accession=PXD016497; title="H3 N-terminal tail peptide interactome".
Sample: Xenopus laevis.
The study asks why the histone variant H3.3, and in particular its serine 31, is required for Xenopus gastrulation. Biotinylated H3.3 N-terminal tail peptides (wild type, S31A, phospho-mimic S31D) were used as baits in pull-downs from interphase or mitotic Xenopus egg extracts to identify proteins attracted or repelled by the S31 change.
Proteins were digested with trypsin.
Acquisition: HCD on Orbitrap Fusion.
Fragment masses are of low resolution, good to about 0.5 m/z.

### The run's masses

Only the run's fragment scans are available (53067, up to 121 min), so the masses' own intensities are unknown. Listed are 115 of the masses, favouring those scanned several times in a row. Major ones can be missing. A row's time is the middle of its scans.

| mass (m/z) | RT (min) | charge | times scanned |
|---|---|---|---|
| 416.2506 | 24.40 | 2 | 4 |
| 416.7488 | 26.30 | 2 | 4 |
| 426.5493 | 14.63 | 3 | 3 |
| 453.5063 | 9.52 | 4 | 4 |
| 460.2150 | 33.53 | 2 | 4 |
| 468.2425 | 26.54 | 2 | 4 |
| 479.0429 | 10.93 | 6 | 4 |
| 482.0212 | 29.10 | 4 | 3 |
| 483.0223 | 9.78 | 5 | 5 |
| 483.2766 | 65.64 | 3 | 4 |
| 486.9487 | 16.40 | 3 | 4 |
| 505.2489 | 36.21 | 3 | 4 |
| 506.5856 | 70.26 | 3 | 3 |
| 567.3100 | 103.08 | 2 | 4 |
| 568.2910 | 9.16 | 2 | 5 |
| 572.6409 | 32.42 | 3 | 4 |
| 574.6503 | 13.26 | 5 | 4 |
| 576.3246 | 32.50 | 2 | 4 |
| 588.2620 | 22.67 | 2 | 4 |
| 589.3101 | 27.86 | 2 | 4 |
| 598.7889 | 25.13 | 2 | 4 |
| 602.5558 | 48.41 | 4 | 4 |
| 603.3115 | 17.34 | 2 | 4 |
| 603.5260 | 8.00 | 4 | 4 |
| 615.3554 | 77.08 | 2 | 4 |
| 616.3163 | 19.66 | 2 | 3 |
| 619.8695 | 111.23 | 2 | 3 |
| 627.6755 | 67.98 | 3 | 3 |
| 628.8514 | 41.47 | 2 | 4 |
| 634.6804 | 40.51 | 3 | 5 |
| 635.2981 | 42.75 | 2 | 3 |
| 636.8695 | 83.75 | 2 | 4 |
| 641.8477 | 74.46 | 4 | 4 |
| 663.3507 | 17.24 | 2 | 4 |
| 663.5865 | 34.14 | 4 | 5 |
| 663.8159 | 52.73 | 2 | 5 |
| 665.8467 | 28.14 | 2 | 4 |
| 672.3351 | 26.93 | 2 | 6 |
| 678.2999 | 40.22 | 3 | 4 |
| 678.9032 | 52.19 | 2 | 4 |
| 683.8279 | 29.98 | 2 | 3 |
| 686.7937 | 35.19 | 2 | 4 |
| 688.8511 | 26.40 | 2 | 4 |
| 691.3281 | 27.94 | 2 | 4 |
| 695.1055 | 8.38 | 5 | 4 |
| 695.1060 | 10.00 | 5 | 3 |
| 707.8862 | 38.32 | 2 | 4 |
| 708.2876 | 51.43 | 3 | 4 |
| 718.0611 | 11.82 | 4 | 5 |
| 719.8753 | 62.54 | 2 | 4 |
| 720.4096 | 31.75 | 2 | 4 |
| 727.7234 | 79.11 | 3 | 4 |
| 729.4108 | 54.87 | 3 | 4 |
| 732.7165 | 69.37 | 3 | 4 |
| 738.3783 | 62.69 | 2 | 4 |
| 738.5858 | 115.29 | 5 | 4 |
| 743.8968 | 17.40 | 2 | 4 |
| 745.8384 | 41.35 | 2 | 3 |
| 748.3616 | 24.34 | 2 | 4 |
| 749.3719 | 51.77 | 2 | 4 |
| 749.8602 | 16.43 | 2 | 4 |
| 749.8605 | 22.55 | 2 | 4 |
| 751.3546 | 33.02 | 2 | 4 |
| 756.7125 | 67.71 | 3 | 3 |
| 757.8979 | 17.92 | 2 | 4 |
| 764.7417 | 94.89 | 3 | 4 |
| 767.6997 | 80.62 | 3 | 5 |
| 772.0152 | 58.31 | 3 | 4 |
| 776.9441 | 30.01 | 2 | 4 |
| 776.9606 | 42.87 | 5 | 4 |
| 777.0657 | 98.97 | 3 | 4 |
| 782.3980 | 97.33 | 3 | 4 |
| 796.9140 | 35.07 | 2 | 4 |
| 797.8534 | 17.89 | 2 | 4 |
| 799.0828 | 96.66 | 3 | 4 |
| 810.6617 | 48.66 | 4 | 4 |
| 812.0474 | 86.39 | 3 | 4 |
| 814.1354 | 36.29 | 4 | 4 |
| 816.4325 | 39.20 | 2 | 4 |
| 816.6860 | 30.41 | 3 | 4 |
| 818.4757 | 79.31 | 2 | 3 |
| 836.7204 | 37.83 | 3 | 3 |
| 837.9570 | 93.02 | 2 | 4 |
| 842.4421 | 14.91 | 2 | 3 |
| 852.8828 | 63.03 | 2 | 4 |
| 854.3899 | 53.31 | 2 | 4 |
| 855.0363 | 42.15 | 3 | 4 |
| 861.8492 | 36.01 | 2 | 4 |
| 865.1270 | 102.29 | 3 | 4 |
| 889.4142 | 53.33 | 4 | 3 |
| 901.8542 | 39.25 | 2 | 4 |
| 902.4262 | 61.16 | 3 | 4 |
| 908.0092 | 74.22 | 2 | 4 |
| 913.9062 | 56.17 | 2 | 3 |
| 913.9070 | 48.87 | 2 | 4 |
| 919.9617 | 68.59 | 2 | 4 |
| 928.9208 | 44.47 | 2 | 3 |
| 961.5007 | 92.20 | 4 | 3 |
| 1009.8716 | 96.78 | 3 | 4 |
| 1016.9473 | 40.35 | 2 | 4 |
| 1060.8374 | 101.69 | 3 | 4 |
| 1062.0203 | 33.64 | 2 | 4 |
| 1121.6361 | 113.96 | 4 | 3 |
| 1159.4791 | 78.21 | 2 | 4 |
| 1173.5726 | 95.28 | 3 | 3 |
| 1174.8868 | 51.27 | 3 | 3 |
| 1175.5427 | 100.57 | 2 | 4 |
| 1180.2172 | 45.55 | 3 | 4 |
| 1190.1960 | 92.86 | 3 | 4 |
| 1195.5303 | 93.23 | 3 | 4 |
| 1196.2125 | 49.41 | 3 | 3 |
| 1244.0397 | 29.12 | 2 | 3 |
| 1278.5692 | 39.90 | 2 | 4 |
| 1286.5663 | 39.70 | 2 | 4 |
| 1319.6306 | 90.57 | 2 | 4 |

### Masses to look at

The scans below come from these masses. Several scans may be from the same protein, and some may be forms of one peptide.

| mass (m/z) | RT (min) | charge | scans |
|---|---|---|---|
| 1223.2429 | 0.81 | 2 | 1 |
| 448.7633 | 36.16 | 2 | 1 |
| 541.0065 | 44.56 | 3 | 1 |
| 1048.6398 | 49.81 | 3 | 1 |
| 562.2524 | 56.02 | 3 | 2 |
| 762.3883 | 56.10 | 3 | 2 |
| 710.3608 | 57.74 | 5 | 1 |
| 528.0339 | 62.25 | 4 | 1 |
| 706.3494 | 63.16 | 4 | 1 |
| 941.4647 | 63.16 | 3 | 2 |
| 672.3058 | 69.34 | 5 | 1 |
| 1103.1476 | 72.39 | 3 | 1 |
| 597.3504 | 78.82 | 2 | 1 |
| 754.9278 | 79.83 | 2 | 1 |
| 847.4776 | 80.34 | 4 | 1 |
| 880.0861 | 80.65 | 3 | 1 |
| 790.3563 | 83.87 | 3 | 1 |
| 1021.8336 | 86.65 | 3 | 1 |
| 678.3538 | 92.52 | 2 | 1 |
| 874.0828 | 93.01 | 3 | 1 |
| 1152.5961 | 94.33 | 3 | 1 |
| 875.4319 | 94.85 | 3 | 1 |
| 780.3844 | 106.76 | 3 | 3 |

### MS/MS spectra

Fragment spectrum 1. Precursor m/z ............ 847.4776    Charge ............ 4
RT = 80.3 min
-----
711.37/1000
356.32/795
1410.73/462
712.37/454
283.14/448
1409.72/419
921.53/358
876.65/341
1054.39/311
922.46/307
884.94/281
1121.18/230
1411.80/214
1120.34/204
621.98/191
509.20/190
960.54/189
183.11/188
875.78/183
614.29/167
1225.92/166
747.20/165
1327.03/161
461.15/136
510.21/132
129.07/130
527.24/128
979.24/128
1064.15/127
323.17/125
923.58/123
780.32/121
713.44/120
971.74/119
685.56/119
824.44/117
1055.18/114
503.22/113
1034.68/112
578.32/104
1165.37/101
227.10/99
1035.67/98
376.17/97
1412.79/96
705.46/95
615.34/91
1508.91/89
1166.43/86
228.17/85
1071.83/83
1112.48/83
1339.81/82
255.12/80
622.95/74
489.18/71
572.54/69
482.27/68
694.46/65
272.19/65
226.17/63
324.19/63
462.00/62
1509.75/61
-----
Ions assigned:
272.19  y2 +PR
527.24  y5 +GVV
614.29  y6 +S
711.37  y7 +P
356.32  y7²⁺
824.44  y8 +L
921.53  y9 +P
461.15  y9²⁺
1034.68  y10 +L
1409.72  y13 +PYD
705.46  y13²⁺
1165.37  y22²⁺
129.07  b2 +AG
621.98  b13²⁺
1410.73  b15 +AP
1509.75  b16 +V
1071.83  b32³⁺
255.12  y2-NH3
694.46  y7-NH3
1064.15  y20-H2O²⁺
482.27  a6
875.78  y16²⁺ or b18²⁺
1508.91  b30²⁺ or y14
712.37  y7+i
1411.80  b15+i
Rank 1: AGVPGQPEPPKPSAPVQLKVPYDLPLPSGVVPR
Reliability: 99%

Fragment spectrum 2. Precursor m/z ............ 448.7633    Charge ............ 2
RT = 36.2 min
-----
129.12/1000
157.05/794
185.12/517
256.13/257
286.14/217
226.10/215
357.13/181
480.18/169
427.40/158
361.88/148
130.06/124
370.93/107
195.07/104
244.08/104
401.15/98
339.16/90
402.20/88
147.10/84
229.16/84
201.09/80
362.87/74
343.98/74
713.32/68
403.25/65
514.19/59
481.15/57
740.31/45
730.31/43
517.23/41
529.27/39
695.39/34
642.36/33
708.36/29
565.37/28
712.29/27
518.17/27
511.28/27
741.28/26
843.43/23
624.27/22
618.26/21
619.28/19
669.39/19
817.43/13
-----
Ions assigned:
147.10  y1 +K
357.13  y3 +IP
511.28  y5 +PG
256.13  y5²⁺
712.29  y7 +SN
185.12  b2 +LA
129.12  y1-H2O
226.10  y2-H2O
339.16  y3-H2O
695.39  y7-NH3
157.05  a2
244.08  y2 or a3
Rank 1: LASNPGIPK
Reliability: 55%
Other candidates: none of these - 45%

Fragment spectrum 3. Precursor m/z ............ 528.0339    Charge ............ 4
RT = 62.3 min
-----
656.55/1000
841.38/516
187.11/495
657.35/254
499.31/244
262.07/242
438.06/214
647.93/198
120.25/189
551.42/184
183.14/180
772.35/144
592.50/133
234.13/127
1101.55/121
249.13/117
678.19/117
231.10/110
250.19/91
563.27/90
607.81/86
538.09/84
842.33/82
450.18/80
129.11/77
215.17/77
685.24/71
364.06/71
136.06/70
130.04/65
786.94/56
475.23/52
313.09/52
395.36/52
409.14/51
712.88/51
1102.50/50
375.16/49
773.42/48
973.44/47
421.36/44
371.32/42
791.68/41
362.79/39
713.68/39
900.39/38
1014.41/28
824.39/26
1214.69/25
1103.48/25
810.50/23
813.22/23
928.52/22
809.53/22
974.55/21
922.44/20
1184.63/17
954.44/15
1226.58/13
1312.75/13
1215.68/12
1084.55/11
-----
Ions assigned:
499.31  y4
657.35  y6 +SA
772.35  y7 +D
900.39  y8 +K
1014.41  y9 +N
1101.55  y10 +S
551.42  y10²⁺
1214.69  y11 +L
607.81  y11²⁺
656.55  y12²⁺ +P
438.06  y12³⁺
712.88  y13²⁺ +L
786.94  y14²⁺ +F
538.09  b4
685.24  b5 +F
129.11  y1-H2O
249.13  a2
773.42  y7+i
1102.50  y10+i
1215.68  y11+i
Rank 1: EFFNFLPLSNKDSAPVRK
Reliability: 99%

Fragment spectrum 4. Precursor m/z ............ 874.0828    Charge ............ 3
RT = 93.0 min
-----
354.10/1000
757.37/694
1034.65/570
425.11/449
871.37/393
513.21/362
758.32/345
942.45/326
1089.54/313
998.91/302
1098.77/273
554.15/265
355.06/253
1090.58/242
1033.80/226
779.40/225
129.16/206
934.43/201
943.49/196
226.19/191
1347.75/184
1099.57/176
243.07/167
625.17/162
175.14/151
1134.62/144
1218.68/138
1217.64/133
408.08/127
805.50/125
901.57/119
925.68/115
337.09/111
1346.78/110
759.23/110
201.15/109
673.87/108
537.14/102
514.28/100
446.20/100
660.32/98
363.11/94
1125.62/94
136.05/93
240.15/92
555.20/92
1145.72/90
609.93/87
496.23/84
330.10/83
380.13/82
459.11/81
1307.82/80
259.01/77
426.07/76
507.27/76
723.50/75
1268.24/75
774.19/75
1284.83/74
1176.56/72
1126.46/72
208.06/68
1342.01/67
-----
Ions assigned:
175.14  y1 +R
513.21  y5
660.32  y6 +F
757.37  y7 +P
871.37  y8 +N
942.45  y9 +A
1089.54  y10 +F
1217.64  y11 +K
1346.78  y12 +E
673.87  y12²⁺
723.50  y13²⁺ +V
934.43  y16²⁺ +EEY
998.91  y17²⁺ +E
1033.80  y18²⁺ +A
1098.77  y19²⁺ +E
354.10  b3 +[Gln->pyro-Glu]-QNQ
425.11  b4 +A
554.15  b5 +E
625.17  b6 +A
496.23  y5-NH3
208.06  b2-H2O
337.09  b3-NH3
408.08  b4-NH3
537.14  b5-NH3 or y14³⁺
136.05  Imm-Y
355.06  b3+i
426.07  b4+i
514.28  y5+i
555.20  b5+i
758.32  y7+i
943.49  y9+i
1090.58  y10+i
Rank 1: [Gln->pyro-Glu]-QNQAEAEEEYVEKFANPFPAAVR
Reliability: 99%

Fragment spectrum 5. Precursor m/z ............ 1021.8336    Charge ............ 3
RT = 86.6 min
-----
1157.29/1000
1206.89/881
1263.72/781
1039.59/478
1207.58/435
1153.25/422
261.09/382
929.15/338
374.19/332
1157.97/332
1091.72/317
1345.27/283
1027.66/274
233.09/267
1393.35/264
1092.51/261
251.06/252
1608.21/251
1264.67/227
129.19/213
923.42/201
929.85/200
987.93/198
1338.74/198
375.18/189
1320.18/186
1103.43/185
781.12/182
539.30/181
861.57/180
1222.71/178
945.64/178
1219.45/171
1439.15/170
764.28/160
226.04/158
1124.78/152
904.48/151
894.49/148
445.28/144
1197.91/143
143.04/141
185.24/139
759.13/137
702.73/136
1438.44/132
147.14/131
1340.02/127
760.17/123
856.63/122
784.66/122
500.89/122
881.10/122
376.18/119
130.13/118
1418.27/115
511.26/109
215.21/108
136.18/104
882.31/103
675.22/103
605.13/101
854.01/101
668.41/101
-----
Ions assigned:
147.14  y1 +K
1338.74  y11
1091.72  y19²⁺
1157.29  y20²⁺ +M
1206.89  y21²⁺ +V
1393.35  y24²⁺ +PYL
929.15  y24³⁺
539.30  b4
129.19  y1-H2O
1207.58  y10-H2O
261.09  b2-H2O
251.06  a2
511.26  a4
136.18  Imm-Y
Rank 1: DYPYLVMEGTDDGRLLEYDTLTKEVK
Reliability: 90%

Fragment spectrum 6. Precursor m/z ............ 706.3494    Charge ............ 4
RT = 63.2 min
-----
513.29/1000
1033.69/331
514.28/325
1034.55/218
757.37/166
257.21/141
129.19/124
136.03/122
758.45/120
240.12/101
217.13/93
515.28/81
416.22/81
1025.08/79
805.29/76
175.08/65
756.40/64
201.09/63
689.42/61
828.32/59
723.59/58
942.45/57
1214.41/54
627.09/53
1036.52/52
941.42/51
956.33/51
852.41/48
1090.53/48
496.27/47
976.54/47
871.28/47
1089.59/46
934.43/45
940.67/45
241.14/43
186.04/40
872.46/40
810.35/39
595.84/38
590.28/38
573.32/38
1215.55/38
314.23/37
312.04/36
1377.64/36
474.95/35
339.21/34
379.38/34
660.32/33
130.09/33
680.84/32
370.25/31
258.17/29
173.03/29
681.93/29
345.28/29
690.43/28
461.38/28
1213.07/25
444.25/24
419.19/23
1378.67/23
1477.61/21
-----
Compared with scan 4, the neutral mass is about 202.14 Da heavier. The peaks in common include that scan's y1, y5, y6, y7, y9 and y13²⁺. Shifted by that mass: that scan's b5 to 756.40 (b7 here).
Ions assigned:
175.08  y1 +R
345.28  y3 +AV
173.03  y3²⁺
416.22  y4 +A
513.29  y5 +P
660.32  y6 +F
757.37  y7 +P
942.45  y9 +AN
723.59  y13²⁺
186.04  b2 +GK
756.40  b7
956.33  b9 +AE
1214.41  b11 +EE
1377.64  b12 +Y
976.54  b17²⁺
1033.69  b18²⁺ +N
496.27  y5-NH3
810.35  b8-NH3
257.21  y5²⁺ or y2-NH3
136.03  Imm-Y
514.28  y5+i
1215.55  b11+i
1378.67  b12+i
Rank 1: GKQNQAEAEEEYVEKFANPFPAAVR
Reliability: 99%

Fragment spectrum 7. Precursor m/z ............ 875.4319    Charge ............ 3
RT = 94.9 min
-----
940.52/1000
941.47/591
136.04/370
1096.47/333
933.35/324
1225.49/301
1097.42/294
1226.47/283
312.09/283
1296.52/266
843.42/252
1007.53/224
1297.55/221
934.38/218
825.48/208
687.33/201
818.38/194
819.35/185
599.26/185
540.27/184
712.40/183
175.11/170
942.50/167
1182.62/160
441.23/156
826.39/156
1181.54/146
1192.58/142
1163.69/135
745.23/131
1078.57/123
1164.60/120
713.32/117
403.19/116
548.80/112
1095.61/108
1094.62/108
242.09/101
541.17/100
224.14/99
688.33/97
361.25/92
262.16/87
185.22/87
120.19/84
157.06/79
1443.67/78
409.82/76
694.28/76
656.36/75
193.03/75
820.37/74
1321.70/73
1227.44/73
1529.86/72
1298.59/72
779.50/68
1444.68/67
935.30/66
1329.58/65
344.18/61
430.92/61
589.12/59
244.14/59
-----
Ions assigned:
175.11  y1 +R
312.09  y2 +H
441.23  y3 +E
540.27  y4 +V
687.33  y5 +F
344.18  y5²⁺
818.38  y6 +M
409.82  y6²⁺
933.35  y7 +D
1096.47  y8 +Y
548.80  y8²⁺
1225.49  y9 +E
1296.52  y10 +A
1443.67  y11 +F
599.26  b5
712.40  b6 +L
825.48  b7 +L
940.52  b8 +D
1094.62  b10 +PG
1181.54  b11 +S
694.28  b6-H2O
120.19  Imm-F
136.04  Imm-Y
688.33  y5+i
934.38  y7+i
941.47  b8+i
1226.47  y9+i
1297.55  y10+i
1444.68  y11+i
Rank 1: ERISLLLDPGSFAEYDMFVEHR
Reliability: 99%

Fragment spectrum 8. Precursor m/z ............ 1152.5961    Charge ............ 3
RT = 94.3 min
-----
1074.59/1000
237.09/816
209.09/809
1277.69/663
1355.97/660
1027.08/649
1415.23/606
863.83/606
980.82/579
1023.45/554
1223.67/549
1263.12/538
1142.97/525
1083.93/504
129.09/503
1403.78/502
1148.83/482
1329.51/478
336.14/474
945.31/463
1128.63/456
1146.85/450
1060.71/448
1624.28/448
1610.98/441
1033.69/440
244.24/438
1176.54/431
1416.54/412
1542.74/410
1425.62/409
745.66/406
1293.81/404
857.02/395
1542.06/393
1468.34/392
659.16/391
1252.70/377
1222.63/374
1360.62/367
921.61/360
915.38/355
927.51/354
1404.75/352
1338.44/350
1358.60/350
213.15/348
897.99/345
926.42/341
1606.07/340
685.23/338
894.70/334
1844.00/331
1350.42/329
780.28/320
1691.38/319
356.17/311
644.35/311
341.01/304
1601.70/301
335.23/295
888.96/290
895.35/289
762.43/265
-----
Ions assigned:
644.35  y5
1176.54  y10
1403.78  y12 +NL
915.38  y16²⁺
1360.62  y23²⁺
237.09  b2 +HV
336.14  b3 +V
1083.93  b19²⁺
209.09  a2
1404.75  y12+i
Rank 1: HVVLGTQQFKPNEFANQINLSMENAWGILR isolated at M+1
Reliability: 55%
Other candidates: none of these - 45%

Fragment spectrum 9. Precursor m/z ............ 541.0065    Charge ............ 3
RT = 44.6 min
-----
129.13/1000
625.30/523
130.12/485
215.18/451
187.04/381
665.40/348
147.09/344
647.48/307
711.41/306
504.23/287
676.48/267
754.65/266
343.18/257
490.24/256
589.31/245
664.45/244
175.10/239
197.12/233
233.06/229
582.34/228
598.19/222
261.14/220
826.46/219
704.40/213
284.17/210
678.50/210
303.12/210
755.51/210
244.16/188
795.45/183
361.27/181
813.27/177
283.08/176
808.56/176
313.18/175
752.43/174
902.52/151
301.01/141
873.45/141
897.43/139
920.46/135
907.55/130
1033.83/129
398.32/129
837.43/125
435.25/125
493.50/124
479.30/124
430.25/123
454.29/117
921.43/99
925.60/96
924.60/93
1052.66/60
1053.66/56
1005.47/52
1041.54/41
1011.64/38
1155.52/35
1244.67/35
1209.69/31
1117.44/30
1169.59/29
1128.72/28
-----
Ions assigned:
147.09  y1 +K
343.18  y3 +PV
625.30  y6 +PGK
313.18  y6²⁺
924.60  y9 +DLA
1052.66  y10 +K
647.48  y13²⁺ +AGL
704.40  y14²⁺ +L
754.65  y15²⁺ +T
215.18  b2 +IT
925.60  b9
129.13  y1-H2O
678.50  y7-H2O
197.12  b2-H2O
187.04  a2
907.55  b9-H2O or y9-NH3
Rank 1: ITLAGLKDLAPGKPVK
Reliability: 99%

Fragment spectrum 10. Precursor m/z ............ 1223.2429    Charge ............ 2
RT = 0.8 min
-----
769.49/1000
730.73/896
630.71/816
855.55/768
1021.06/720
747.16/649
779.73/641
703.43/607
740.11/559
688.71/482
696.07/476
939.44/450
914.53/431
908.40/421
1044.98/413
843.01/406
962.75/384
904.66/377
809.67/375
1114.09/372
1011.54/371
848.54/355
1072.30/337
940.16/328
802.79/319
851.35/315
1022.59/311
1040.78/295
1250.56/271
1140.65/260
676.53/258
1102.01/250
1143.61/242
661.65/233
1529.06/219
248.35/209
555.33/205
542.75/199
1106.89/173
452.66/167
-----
Ions assigned: none made
Rank 1: no reliable match

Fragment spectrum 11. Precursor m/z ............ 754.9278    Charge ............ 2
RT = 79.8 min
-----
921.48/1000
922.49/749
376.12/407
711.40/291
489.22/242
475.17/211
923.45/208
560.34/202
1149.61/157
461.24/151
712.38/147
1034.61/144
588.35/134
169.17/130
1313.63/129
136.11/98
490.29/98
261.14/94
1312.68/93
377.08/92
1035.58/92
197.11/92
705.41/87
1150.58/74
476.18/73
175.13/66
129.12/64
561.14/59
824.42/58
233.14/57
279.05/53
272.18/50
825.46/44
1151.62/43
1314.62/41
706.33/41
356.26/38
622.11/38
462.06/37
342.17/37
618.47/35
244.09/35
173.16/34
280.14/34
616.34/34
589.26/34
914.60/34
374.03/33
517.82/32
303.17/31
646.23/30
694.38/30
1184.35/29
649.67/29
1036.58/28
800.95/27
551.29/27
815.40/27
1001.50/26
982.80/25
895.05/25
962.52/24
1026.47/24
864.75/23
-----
Relative to scan 1, the neutral mass is about 1878.04 Da lighter. Recurring here: that scan's y2, y7, y7²⁺, y8, y9, y9²⁺, y10 and y13²⁺.
Ions assigned:
175.13  y1 +R
272.18  y2 +P
711.40  y7
356.26  y7²⁺
824.42  y8 +L
921.48  y9 +P
461.24  y9²⁺
1034.61  y10 +L
517.82  y10²⁺
1149.61  y11 +D
1312.68  y12 +Y
705.41  y13²⁺ +P
197.11  b2 +VP
475.17  b4 +YD
588.35  b5 +L
694.38  y7-NH3
342.17  b3-H2O
169.17  a2
560.34  a5
136.11  Imm-Y
476.18  b4+i
589.26  b5+i
712.38  y7+i
922.49  y9+i
1035.58  y10+i
1150.58  y11+i
Rank 1: VPYDLPLPSGVVPR
Reliability: 99%

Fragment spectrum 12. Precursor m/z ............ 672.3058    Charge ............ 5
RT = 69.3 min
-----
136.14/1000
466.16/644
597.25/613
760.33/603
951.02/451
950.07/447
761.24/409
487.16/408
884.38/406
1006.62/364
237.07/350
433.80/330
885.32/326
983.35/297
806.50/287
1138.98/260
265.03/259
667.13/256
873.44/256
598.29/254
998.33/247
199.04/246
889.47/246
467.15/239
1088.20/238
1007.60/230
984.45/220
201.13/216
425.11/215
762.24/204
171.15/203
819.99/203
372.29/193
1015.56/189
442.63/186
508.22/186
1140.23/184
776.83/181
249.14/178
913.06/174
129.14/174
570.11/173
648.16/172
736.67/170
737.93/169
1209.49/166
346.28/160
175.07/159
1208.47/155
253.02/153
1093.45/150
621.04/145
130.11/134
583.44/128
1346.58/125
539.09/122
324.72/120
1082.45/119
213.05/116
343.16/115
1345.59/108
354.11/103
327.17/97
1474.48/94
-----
Ions assigned:
175.07  y1 +R
466.16  y4 +GSF
597.25  y5 +M
760.33  y6 +Y
873.44  y7 +L
1093.45  y9 +GY
1208.47  y10 +D
1345.59  y11 +H
1474.48  y12 +E
737.93  y12²⁺
806.50  y13²⁺ +H
950.07  y16²⁺ +SEA
1006.62  y17²⁺ +I
1088.20  y18²⁺ +Y
1138.98  y19²⁺ +T
487.16  b4
884.38  b8
442.63  b8²⁺
983.35  b9 +V
1082.45  b10 +V
1346.58  b12 +TY
354.11  b3-H2O
136.14  Imm-Y
467.15  y4+i
598.29  y5+i
984.45  b9+i
Rank 1: SFHDPNGEVVTYISEAHEHDGYLYMGSFR
Reliability: 99%

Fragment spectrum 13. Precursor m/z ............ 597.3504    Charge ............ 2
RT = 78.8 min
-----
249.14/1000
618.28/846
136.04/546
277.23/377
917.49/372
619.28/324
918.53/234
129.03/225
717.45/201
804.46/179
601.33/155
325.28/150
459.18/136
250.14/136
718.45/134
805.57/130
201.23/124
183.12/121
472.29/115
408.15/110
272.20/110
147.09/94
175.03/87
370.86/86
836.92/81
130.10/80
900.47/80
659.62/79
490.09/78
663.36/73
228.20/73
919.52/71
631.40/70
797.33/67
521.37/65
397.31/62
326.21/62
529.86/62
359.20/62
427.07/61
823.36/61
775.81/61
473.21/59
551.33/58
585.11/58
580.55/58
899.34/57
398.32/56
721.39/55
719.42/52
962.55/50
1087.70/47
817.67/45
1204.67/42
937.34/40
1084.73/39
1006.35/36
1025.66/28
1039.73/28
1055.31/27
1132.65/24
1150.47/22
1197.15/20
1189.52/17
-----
Ions assigned:
147.09  y1 +K
408.15  y3 +NF
521.37  y4 +L
618.28  y5 +P
717.45  y6 +V
359.20  y6²⁺
804.46  y7 +S
917.49  y8 +L
277.23  b2 +YI
129.03  y1-H2O
601.33  y5-NH3
249.14  a2
459.18  b4-H2O or y8²⁺
619.28  y5+i
918.53  y8+i
Rank 1: YILSVPLNFK
Reliability: 99%

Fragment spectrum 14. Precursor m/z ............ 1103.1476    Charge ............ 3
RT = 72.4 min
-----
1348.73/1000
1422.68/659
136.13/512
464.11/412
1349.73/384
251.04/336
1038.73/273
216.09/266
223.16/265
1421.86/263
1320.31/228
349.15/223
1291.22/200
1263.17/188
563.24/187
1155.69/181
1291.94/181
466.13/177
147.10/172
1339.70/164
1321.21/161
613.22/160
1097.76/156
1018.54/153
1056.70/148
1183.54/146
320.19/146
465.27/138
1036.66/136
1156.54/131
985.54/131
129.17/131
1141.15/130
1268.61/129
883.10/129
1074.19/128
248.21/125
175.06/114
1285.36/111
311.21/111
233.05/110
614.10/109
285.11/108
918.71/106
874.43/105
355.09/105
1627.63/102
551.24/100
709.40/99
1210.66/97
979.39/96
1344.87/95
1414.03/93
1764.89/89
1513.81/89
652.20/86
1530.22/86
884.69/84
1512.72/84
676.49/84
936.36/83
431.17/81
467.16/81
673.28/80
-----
Ions assigned:
147.10  y1 +K
248.21  y2 +T
349.15  y3 +T
175.06  y3²⁺
464.11  y4 +D
563.24  y5 +V
1268.61  y11
1512.72  y13 +ED
1627.63  y14 +D
883.10  y15²⁺ +H
1291.22  y22²⁺
1421.86  y25²⁺ +FGG
251.04  b2 +YS
466.13  b4 +SQ
613.22  b5 +F
1422.68  b25²⁺
233.05  b2-H2O
652.20  b6-H2O
1414.03  b25-NH3²⁺ or b25-H2O²⁺
136.13  Imm-Y
465.27  y4+i
1513.81  y13+i
Rank 1: YSSQFGGGSQYAYFHDEDETSFQLVDTTK
Reliability: 99%

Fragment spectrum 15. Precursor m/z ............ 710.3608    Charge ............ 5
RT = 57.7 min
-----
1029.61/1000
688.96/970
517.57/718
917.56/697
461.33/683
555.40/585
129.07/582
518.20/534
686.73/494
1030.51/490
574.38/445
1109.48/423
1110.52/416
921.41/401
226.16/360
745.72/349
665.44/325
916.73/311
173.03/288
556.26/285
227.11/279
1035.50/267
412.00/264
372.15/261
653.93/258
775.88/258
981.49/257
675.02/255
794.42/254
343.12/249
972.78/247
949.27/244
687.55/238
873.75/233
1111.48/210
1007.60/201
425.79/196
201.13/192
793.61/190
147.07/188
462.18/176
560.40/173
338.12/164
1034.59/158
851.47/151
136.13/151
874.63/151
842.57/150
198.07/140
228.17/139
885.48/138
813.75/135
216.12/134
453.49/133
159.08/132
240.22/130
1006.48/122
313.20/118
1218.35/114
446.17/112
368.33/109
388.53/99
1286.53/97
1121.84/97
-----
Ions assigned:
147.07  y1 +K
372.15  y3 +PQ
665.44  y5 +HR
1109.48  y9
555.40  y9²⁺
916.73  y15²⁺
1029.61  y17²⁺ +PQ
686.73  y17³⁺
226.16  b2 +KP
446.17  b4 +GY
425.79  b8²⁺
921.41  b9 +A
461.33  b9²⁺
518.20  b10²⁺ +L
574.38  b11²⁺ +L
688.96  b13²⁺ +ND
745.72  b14²⁺ +I
129.07  y1-H2O
1007.60  b19-H2O²⁺
198.07  a2
1006.48  a10
794.42  y6 or b15²⁺
1034.59  b10 or y27³⁺
136.13  Imm-Y
Rank 1: KPGYHAPVALLNDIPQSTEQYDPFAEHRPQK isolated at M+1
Reliability: 80%
Other candidates: none of these - 20%

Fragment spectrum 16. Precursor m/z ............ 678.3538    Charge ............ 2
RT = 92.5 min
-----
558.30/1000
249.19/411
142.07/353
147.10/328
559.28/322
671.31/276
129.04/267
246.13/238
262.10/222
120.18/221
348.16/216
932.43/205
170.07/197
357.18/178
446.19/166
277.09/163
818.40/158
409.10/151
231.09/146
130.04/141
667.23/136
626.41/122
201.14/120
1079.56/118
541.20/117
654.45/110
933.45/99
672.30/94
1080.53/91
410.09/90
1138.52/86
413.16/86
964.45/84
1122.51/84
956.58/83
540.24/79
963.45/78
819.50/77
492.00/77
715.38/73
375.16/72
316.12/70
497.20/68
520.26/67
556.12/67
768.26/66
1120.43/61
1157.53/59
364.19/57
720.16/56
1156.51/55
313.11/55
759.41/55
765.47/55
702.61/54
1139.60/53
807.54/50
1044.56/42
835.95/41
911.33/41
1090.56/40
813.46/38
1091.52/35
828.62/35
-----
Ions assigned:
147.10  y1 +K
348.16  y3 +SN
558.30  y5 +PL
671.31  y6 +L
818.40  y7 +F
932.43  y8 +N
1079.56  y9 +F
277.09  b2 +EF
129.04  y1-H2O
541.20  y5-NH3
654.45  y6-NH3
520.26  b4-H2O
667.23  b5-H2O
249.19  a2
120.18  Imm-F
559.28  y5+i
672.30  y6+i
819.50  y7+i
933.45  y8+i
1080.53  y9+i
Rank 1: EFFNFLPLSNK
Reliability: 99%

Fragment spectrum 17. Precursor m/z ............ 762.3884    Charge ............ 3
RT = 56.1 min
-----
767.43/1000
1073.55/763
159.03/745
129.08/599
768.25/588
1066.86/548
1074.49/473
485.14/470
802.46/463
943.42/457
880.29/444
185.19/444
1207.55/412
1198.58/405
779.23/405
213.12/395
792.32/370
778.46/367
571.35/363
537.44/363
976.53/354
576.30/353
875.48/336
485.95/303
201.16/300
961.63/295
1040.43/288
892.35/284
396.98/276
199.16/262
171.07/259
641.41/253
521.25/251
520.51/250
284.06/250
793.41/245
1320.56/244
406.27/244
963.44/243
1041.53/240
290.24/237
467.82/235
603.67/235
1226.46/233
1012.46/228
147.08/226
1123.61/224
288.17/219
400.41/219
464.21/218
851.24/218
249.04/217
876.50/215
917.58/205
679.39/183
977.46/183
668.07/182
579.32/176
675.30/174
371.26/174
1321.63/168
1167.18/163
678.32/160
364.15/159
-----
Ions assigned:
147.08  y1 +K
406.27  y4 +MGA
576.30  y6 +AV
675.30  y7 +V
875.48  y9 +AE
976.53  y10 +T
1073.55  y11 +P
537.44  y11²⁺
679.39  y19³⁺
464.21  b4
579.32  b5 +D
290.24  b5²⁺
678.32  b6 +V
792.32  b7 +N
396.98  b7²⁺
129.08  y1-H2O
201.16  y2-NH3
159.03  Imm-W
793.41  b7+i
876.50  y9+i
977.46  y10+i
Rank 1: HLRGDVNYAWPTAEVAVMGAK
Reliability: 98%

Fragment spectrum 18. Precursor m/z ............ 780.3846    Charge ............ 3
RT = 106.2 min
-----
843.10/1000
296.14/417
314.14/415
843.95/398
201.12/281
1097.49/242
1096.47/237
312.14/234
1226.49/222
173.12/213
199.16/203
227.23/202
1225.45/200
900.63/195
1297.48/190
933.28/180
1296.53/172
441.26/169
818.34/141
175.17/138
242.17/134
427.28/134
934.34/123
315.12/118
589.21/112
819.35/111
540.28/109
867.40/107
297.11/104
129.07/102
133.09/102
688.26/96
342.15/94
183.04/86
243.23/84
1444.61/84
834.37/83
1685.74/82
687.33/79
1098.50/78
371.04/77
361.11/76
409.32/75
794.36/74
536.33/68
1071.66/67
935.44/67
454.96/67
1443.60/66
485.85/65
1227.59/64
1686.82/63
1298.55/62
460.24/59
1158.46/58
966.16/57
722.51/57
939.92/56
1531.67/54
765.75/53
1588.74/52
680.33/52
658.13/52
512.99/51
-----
Relative to scan 7, this peptide measures about 285.14 Da lighter. The peaks in common include scan 7's y4, y5, y6, y7, y8, y9, y10 and y11. Shifted by that mass: scan 7's b5 to 314.14 (b3 here), b6 to 427.28 (b4 here).
Ions assigned:
175.17  y1 +R
312.14  y2 +H
441.26  y3 +E
540.28  y4 +V
687.33  y5 +F
818.34  y6 +M
933.28  y7 +D
1096.47  y8 +Y
1225.45  y9 +E
1296.53  y10 +A
1443.60  y11 +F
722.51  y11²⁺
765.75  y12²⁺ +S
794.36  y13²⁺ +G
843.10  y14²⁺ +P
201.12  b2 +IS
314.14  b3 +L
427.28  b4 +L
183.04  b2-H2O
296.14  b3-H2O
409.32  b4-H2O
173.12  a2
900.63  b16²⁺ or y15²⁺
934.34  y7+i
Rank 1: ISLLLDPGSFAEYDMFVEHR
Reliability: 99%

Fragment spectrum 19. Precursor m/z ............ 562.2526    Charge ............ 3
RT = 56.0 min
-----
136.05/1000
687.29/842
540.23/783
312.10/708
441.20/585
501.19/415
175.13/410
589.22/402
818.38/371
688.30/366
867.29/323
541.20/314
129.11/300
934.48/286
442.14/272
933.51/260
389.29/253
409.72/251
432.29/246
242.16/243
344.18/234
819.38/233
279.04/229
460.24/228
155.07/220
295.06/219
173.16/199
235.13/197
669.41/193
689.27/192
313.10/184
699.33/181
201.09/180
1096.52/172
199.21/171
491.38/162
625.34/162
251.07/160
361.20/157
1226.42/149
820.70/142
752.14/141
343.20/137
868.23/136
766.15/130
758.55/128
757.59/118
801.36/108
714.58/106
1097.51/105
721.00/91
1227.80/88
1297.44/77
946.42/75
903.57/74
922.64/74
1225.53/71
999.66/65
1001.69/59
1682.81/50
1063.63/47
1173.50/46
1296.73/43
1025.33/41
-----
Against scan 18, this peptide measures about 654.40 Da lighter. The peaks in common include that scan's y4, y5, y6, y7, y8, y9, y10 and y12²⁺.
Ions assigned:
175.13  y1 +R
312.10  y2 +H
441.20  y3 +E
540.23  y4 +V
687.29  y5 +F
344.18  y5²⁺
818.38  y6 +M
409.72  y6²⁺
933.51  y7 +D
1096.52  y8 +Y
1225.53  y9 +E
1296.73  y10 +A
766.15  y12²⁺ +SF
155.07  b2 +PG
242.16  b3 +S
389.29  b4 +F
460.24  b5 +A
589.22  b6 +E
867.29  b8 +YD
669.41  y5-H2O
801.36  y6-NH3
361.20  a4
295.06  y2-NH3 or b6²⁺
136.05  Imm-Y
541.20  y4+i
688.30  y5+i
819.38  y6+i
868.23  b8+i
1097.51  y8+i
Rank 1: PGSFAEYDMFVEHR
Reliability: 99%

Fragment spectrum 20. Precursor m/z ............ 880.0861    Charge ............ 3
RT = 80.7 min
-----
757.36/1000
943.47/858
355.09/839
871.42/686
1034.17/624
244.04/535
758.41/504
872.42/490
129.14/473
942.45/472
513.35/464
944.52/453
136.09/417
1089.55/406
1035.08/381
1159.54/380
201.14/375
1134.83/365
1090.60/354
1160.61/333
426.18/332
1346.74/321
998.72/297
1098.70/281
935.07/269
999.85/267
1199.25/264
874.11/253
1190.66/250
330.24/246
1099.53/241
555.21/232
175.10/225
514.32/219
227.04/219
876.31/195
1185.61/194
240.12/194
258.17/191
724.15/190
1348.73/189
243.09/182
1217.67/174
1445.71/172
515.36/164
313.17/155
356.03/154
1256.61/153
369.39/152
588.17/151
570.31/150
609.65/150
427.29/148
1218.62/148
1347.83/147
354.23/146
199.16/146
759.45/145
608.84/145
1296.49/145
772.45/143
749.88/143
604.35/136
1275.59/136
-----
Against scan 4, this peptide measures about 18.01 Da heavier. Shared peaks include scan 4's y8, y9, y10, y11, y12, y17²⁺, y18²⁺ and y19²⁺.
Ions assigned:
175.10  y1 +R
513.35  y5
757.36  y7 +PF
871.42  y8 +N
942.45  y9 +A
1089.55  y10 +F
1217.67  y11 +K
609.65  y11²⁺
1346.74  y12 +E
1445.71  y13 +V
998.72  y17²⁺
1034.17  y18²⁺ +A
1098.70  y19²⁺ +E
244.04  b2 +QN[Deamidated]
227.04  b2-NH3
355.09  b3-NH3
555.21  b5-NH3
874.11  prec-H2O³⁺
136.09  Imm-Y
356.03  b3-NH3+i
758.41  y7+i
872.42  y8+i
1090.60  y10+i
1218.62  y11+i
1347.83  y12+i
Rank 1: QN[Deamidated]QAEAEEEYVEKFANPFPAAVR
Reliability: 85%
Other candidates: Q[Deamidated]NQAEAEEEYVEKFANPFPAAVR - 10%; QNQ[Deamidated]AEAEEEYVEKFANPFPAAVR - 5%

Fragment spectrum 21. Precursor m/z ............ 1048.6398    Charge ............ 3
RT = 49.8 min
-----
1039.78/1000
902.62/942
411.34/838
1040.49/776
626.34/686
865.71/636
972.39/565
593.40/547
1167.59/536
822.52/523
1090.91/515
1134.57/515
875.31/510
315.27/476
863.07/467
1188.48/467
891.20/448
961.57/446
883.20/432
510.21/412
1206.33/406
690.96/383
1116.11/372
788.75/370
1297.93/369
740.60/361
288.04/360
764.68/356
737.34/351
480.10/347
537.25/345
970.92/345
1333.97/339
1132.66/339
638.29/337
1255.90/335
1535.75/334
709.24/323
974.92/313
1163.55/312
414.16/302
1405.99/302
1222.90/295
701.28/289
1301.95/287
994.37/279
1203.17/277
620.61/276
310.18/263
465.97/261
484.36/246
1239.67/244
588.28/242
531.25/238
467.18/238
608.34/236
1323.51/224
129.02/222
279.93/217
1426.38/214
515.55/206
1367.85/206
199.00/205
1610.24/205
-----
Ions assigned: none made
Rank 1: none found

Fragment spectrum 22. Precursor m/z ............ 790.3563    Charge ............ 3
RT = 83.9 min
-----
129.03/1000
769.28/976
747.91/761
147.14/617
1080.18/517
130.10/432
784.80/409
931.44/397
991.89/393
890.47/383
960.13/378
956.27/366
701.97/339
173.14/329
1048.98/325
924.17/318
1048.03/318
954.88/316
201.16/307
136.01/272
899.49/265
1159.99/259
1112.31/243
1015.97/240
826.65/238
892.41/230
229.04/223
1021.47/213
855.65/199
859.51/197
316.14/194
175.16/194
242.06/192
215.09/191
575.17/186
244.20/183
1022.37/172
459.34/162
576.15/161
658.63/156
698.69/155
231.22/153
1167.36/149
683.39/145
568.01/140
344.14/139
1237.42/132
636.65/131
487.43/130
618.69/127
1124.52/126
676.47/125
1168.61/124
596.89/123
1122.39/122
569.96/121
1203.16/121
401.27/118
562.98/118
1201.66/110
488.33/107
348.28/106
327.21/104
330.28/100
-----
Ions assigned: none made
Rank 1: no peptide assigned

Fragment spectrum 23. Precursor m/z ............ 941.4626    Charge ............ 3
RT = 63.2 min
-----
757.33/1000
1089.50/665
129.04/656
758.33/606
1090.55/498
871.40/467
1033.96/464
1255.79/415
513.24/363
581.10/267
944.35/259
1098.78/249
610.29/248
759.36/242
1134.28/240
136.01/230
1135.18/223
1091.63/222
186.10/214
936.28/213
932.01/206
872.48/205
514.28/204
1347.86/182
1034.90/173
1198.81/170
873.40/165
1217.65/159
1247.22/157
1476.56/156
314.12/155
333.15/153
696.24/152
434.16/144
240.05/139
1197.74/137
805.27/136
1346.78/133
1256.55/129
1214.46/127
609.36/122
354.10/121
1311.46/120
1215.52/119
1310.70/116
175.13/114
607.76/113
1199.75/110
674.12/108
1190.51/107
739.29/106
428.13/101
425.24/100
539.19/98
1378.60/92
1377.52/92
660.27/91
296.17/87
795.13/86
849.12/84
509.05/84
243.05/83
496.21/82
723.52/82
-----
The same neutral mass as scan 6, at another charge and at about the same time. The peaks in common include scan 6's b2, b11, b12, y1, y5, y6, y7 and y13²⁺.
Ions assigned:
175.13  y1 +R
513.24  y5
660.27  y6 +F
757.33  y7 +P
871.40  y8 +N
1089.50  y10 +FA
1217.65  y11 +K
1346.78  y12 +E
674.12  y12²⁺
723.52  y13²⁺ +V
805.27  y14²⁺ +Y
1098.78  y19²⁺
1134.28  y20²⁺ +A
186.10  b2 +GK
314.12  b3 +Q
428.13  b4 +N
1214.46  b11
607.76  b11²⁺
1377.52  b12 +Y
1476.56  b13 +V
496.21  y5-NH3
296.17  b3-H2O
539.19  b5-NH3
610.29  b6-NH3
932.01  b16-H2O²⁺
609.36  y11²⁺ or b6-H2O
1033.96  y18²⁺ or b18²⁺
136.01  Imm-Y
758.33  y7+i
872.48  y8+i
1090.55  y10+i
1215.52  b11+i
1378.60  b12+i
Rank 1: GKQNQAEAEEEYVEKFANPFPAAVR
Reliability: 99%

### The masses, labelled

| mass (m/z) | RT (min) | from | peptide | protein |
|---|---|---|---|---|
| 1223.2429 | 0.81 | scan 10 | unknown | - |
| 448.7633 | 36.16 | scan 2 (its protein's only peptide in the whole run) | LASNPGIPK (uncertain) | Major facilitator superfamily (MFS) profile domain-containing protein (A0A974DAP9), if the peptide is right (rests on one peptide) |
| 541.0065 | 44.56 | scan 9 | ITLAGLKDLAPGKPVK | aco2.S |
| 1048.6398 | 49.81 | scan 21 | unknown | - |
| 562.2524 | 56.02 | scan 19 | PGSFAEYDMFVEHR | Propionyl-CoA carboxylase beta chain, mitochondrial (A0A974CYU0) |
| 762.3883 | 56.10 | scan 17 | HLRGDVNYAWPTAEVAVMGAK | Propionyl-CoA carboxylase beta chain, mitochondrial (A0A974CYU0) |
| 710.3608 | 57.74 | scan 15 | KPGYHAPVALLNDIPQSTEQYDPFAEHRPQK isolated at M+1 (uncertain) | sf3b1, if the peptide is right |
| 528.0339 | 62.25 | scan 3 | EFFNFLPLSNKDSAPVRK | Propionyl-CoA carboxylase beta chain, mitochondrial (A0A974CYU0) |
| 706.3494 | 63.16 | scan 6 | GKQNQAEAEEEYVEKFANPFPAAVR | Propionyl-CoA carboxylase beta chain, mitochondrial (A0A974CYU0) |
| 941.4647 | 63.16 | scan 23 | GKQNQAEAEEEYVEKFANPFPAAVR | Propionyl-CoA carboxylase beta chain, mitochondrial (A0A974CYU0) |
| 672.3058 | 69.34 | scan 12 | SFHDPNGEVVTYISEAHEHDGYLYMGSFR | apmap.L |
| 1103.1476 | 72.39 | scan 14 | YSSQFGGGSQYAYFHDEDETSFQLVDTTK | eif3d |
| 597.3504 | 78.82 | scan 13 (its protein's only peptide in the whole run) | YILSVPLNFK | son.S (rests on one peptide) |
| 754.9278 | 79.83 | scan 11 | VPYDLPLPSGVVPR | lgals3.L |
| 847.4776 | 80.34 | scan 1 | AGVPGQPEPPKPSAPVQLKVPYDLPLPSGVVPR | lgals3.L |
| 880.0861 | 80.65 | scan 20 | QN[Deamidated]QAEAEEEYVEKFANPFPAAVR (site uncertain) | Propionyl-CoA carboxylase beta chain, mitochondrial (A0A974CYU0) |
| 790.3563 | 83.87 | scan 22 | unknown | - |
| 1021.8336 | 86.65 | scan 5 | DYPYLVMEGTDDGRLLEYDTLTKEVK | apmap.L |
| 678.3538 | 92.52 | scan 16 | EFFNFLPLSNK | Propionyl-CoA carboxylase beta chain, mitochondrial (A0A974CYU0) |
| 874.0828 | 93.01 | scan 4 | [Gln->pyro-Glu]-QNQAEAEEEYVEKFANPFPAAVR | Propionyl-CoA carboxylase beta chain, mitochondrial (A0A974CYU0) |
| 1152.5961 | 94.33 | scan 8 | HVVLGTQQFKPNEFANQINLSMENAWGILR isolated at M+1 (uncertain) | eif3d, if the peptide is right |
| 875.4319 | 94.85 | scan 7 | ERISLLLDPGSFAEYDMFVEHR | Propionyl-CoA carboxylase beta chain, mitochondrial (A0A974CYU0) |
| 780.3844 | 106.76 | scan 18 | ISLLLDPGSFAEYDMFVEHR | Propionyl-CoA carboxylase beta chain, mitochondrial (A0A974CYU0) |

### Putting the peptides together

- Scans 1 and 11: 2 peptides of Galectin (lgals3.L, Q7ZSY1). These scans cover residues 108-140 of its 261 residues.
- Scans 3, 4, 6, 7, 16, 17, 18, 19, 20 and 23: 8 peptides of Propionyl-CoA carboxylase beta chain, mitochondrial (XELAEV_18027978mg, A0A974CYU0). These scans cover residues 70-91, 275-292, 448-468 and 477-501 of its 541 residues.
- Scans 5 and 12: 2 peptides of Adipocyte plasma membrane-associated protein (apmap.L, A0A1L8G7U4). These scans cover residues 226-251 and 377-405 of its 417 residues.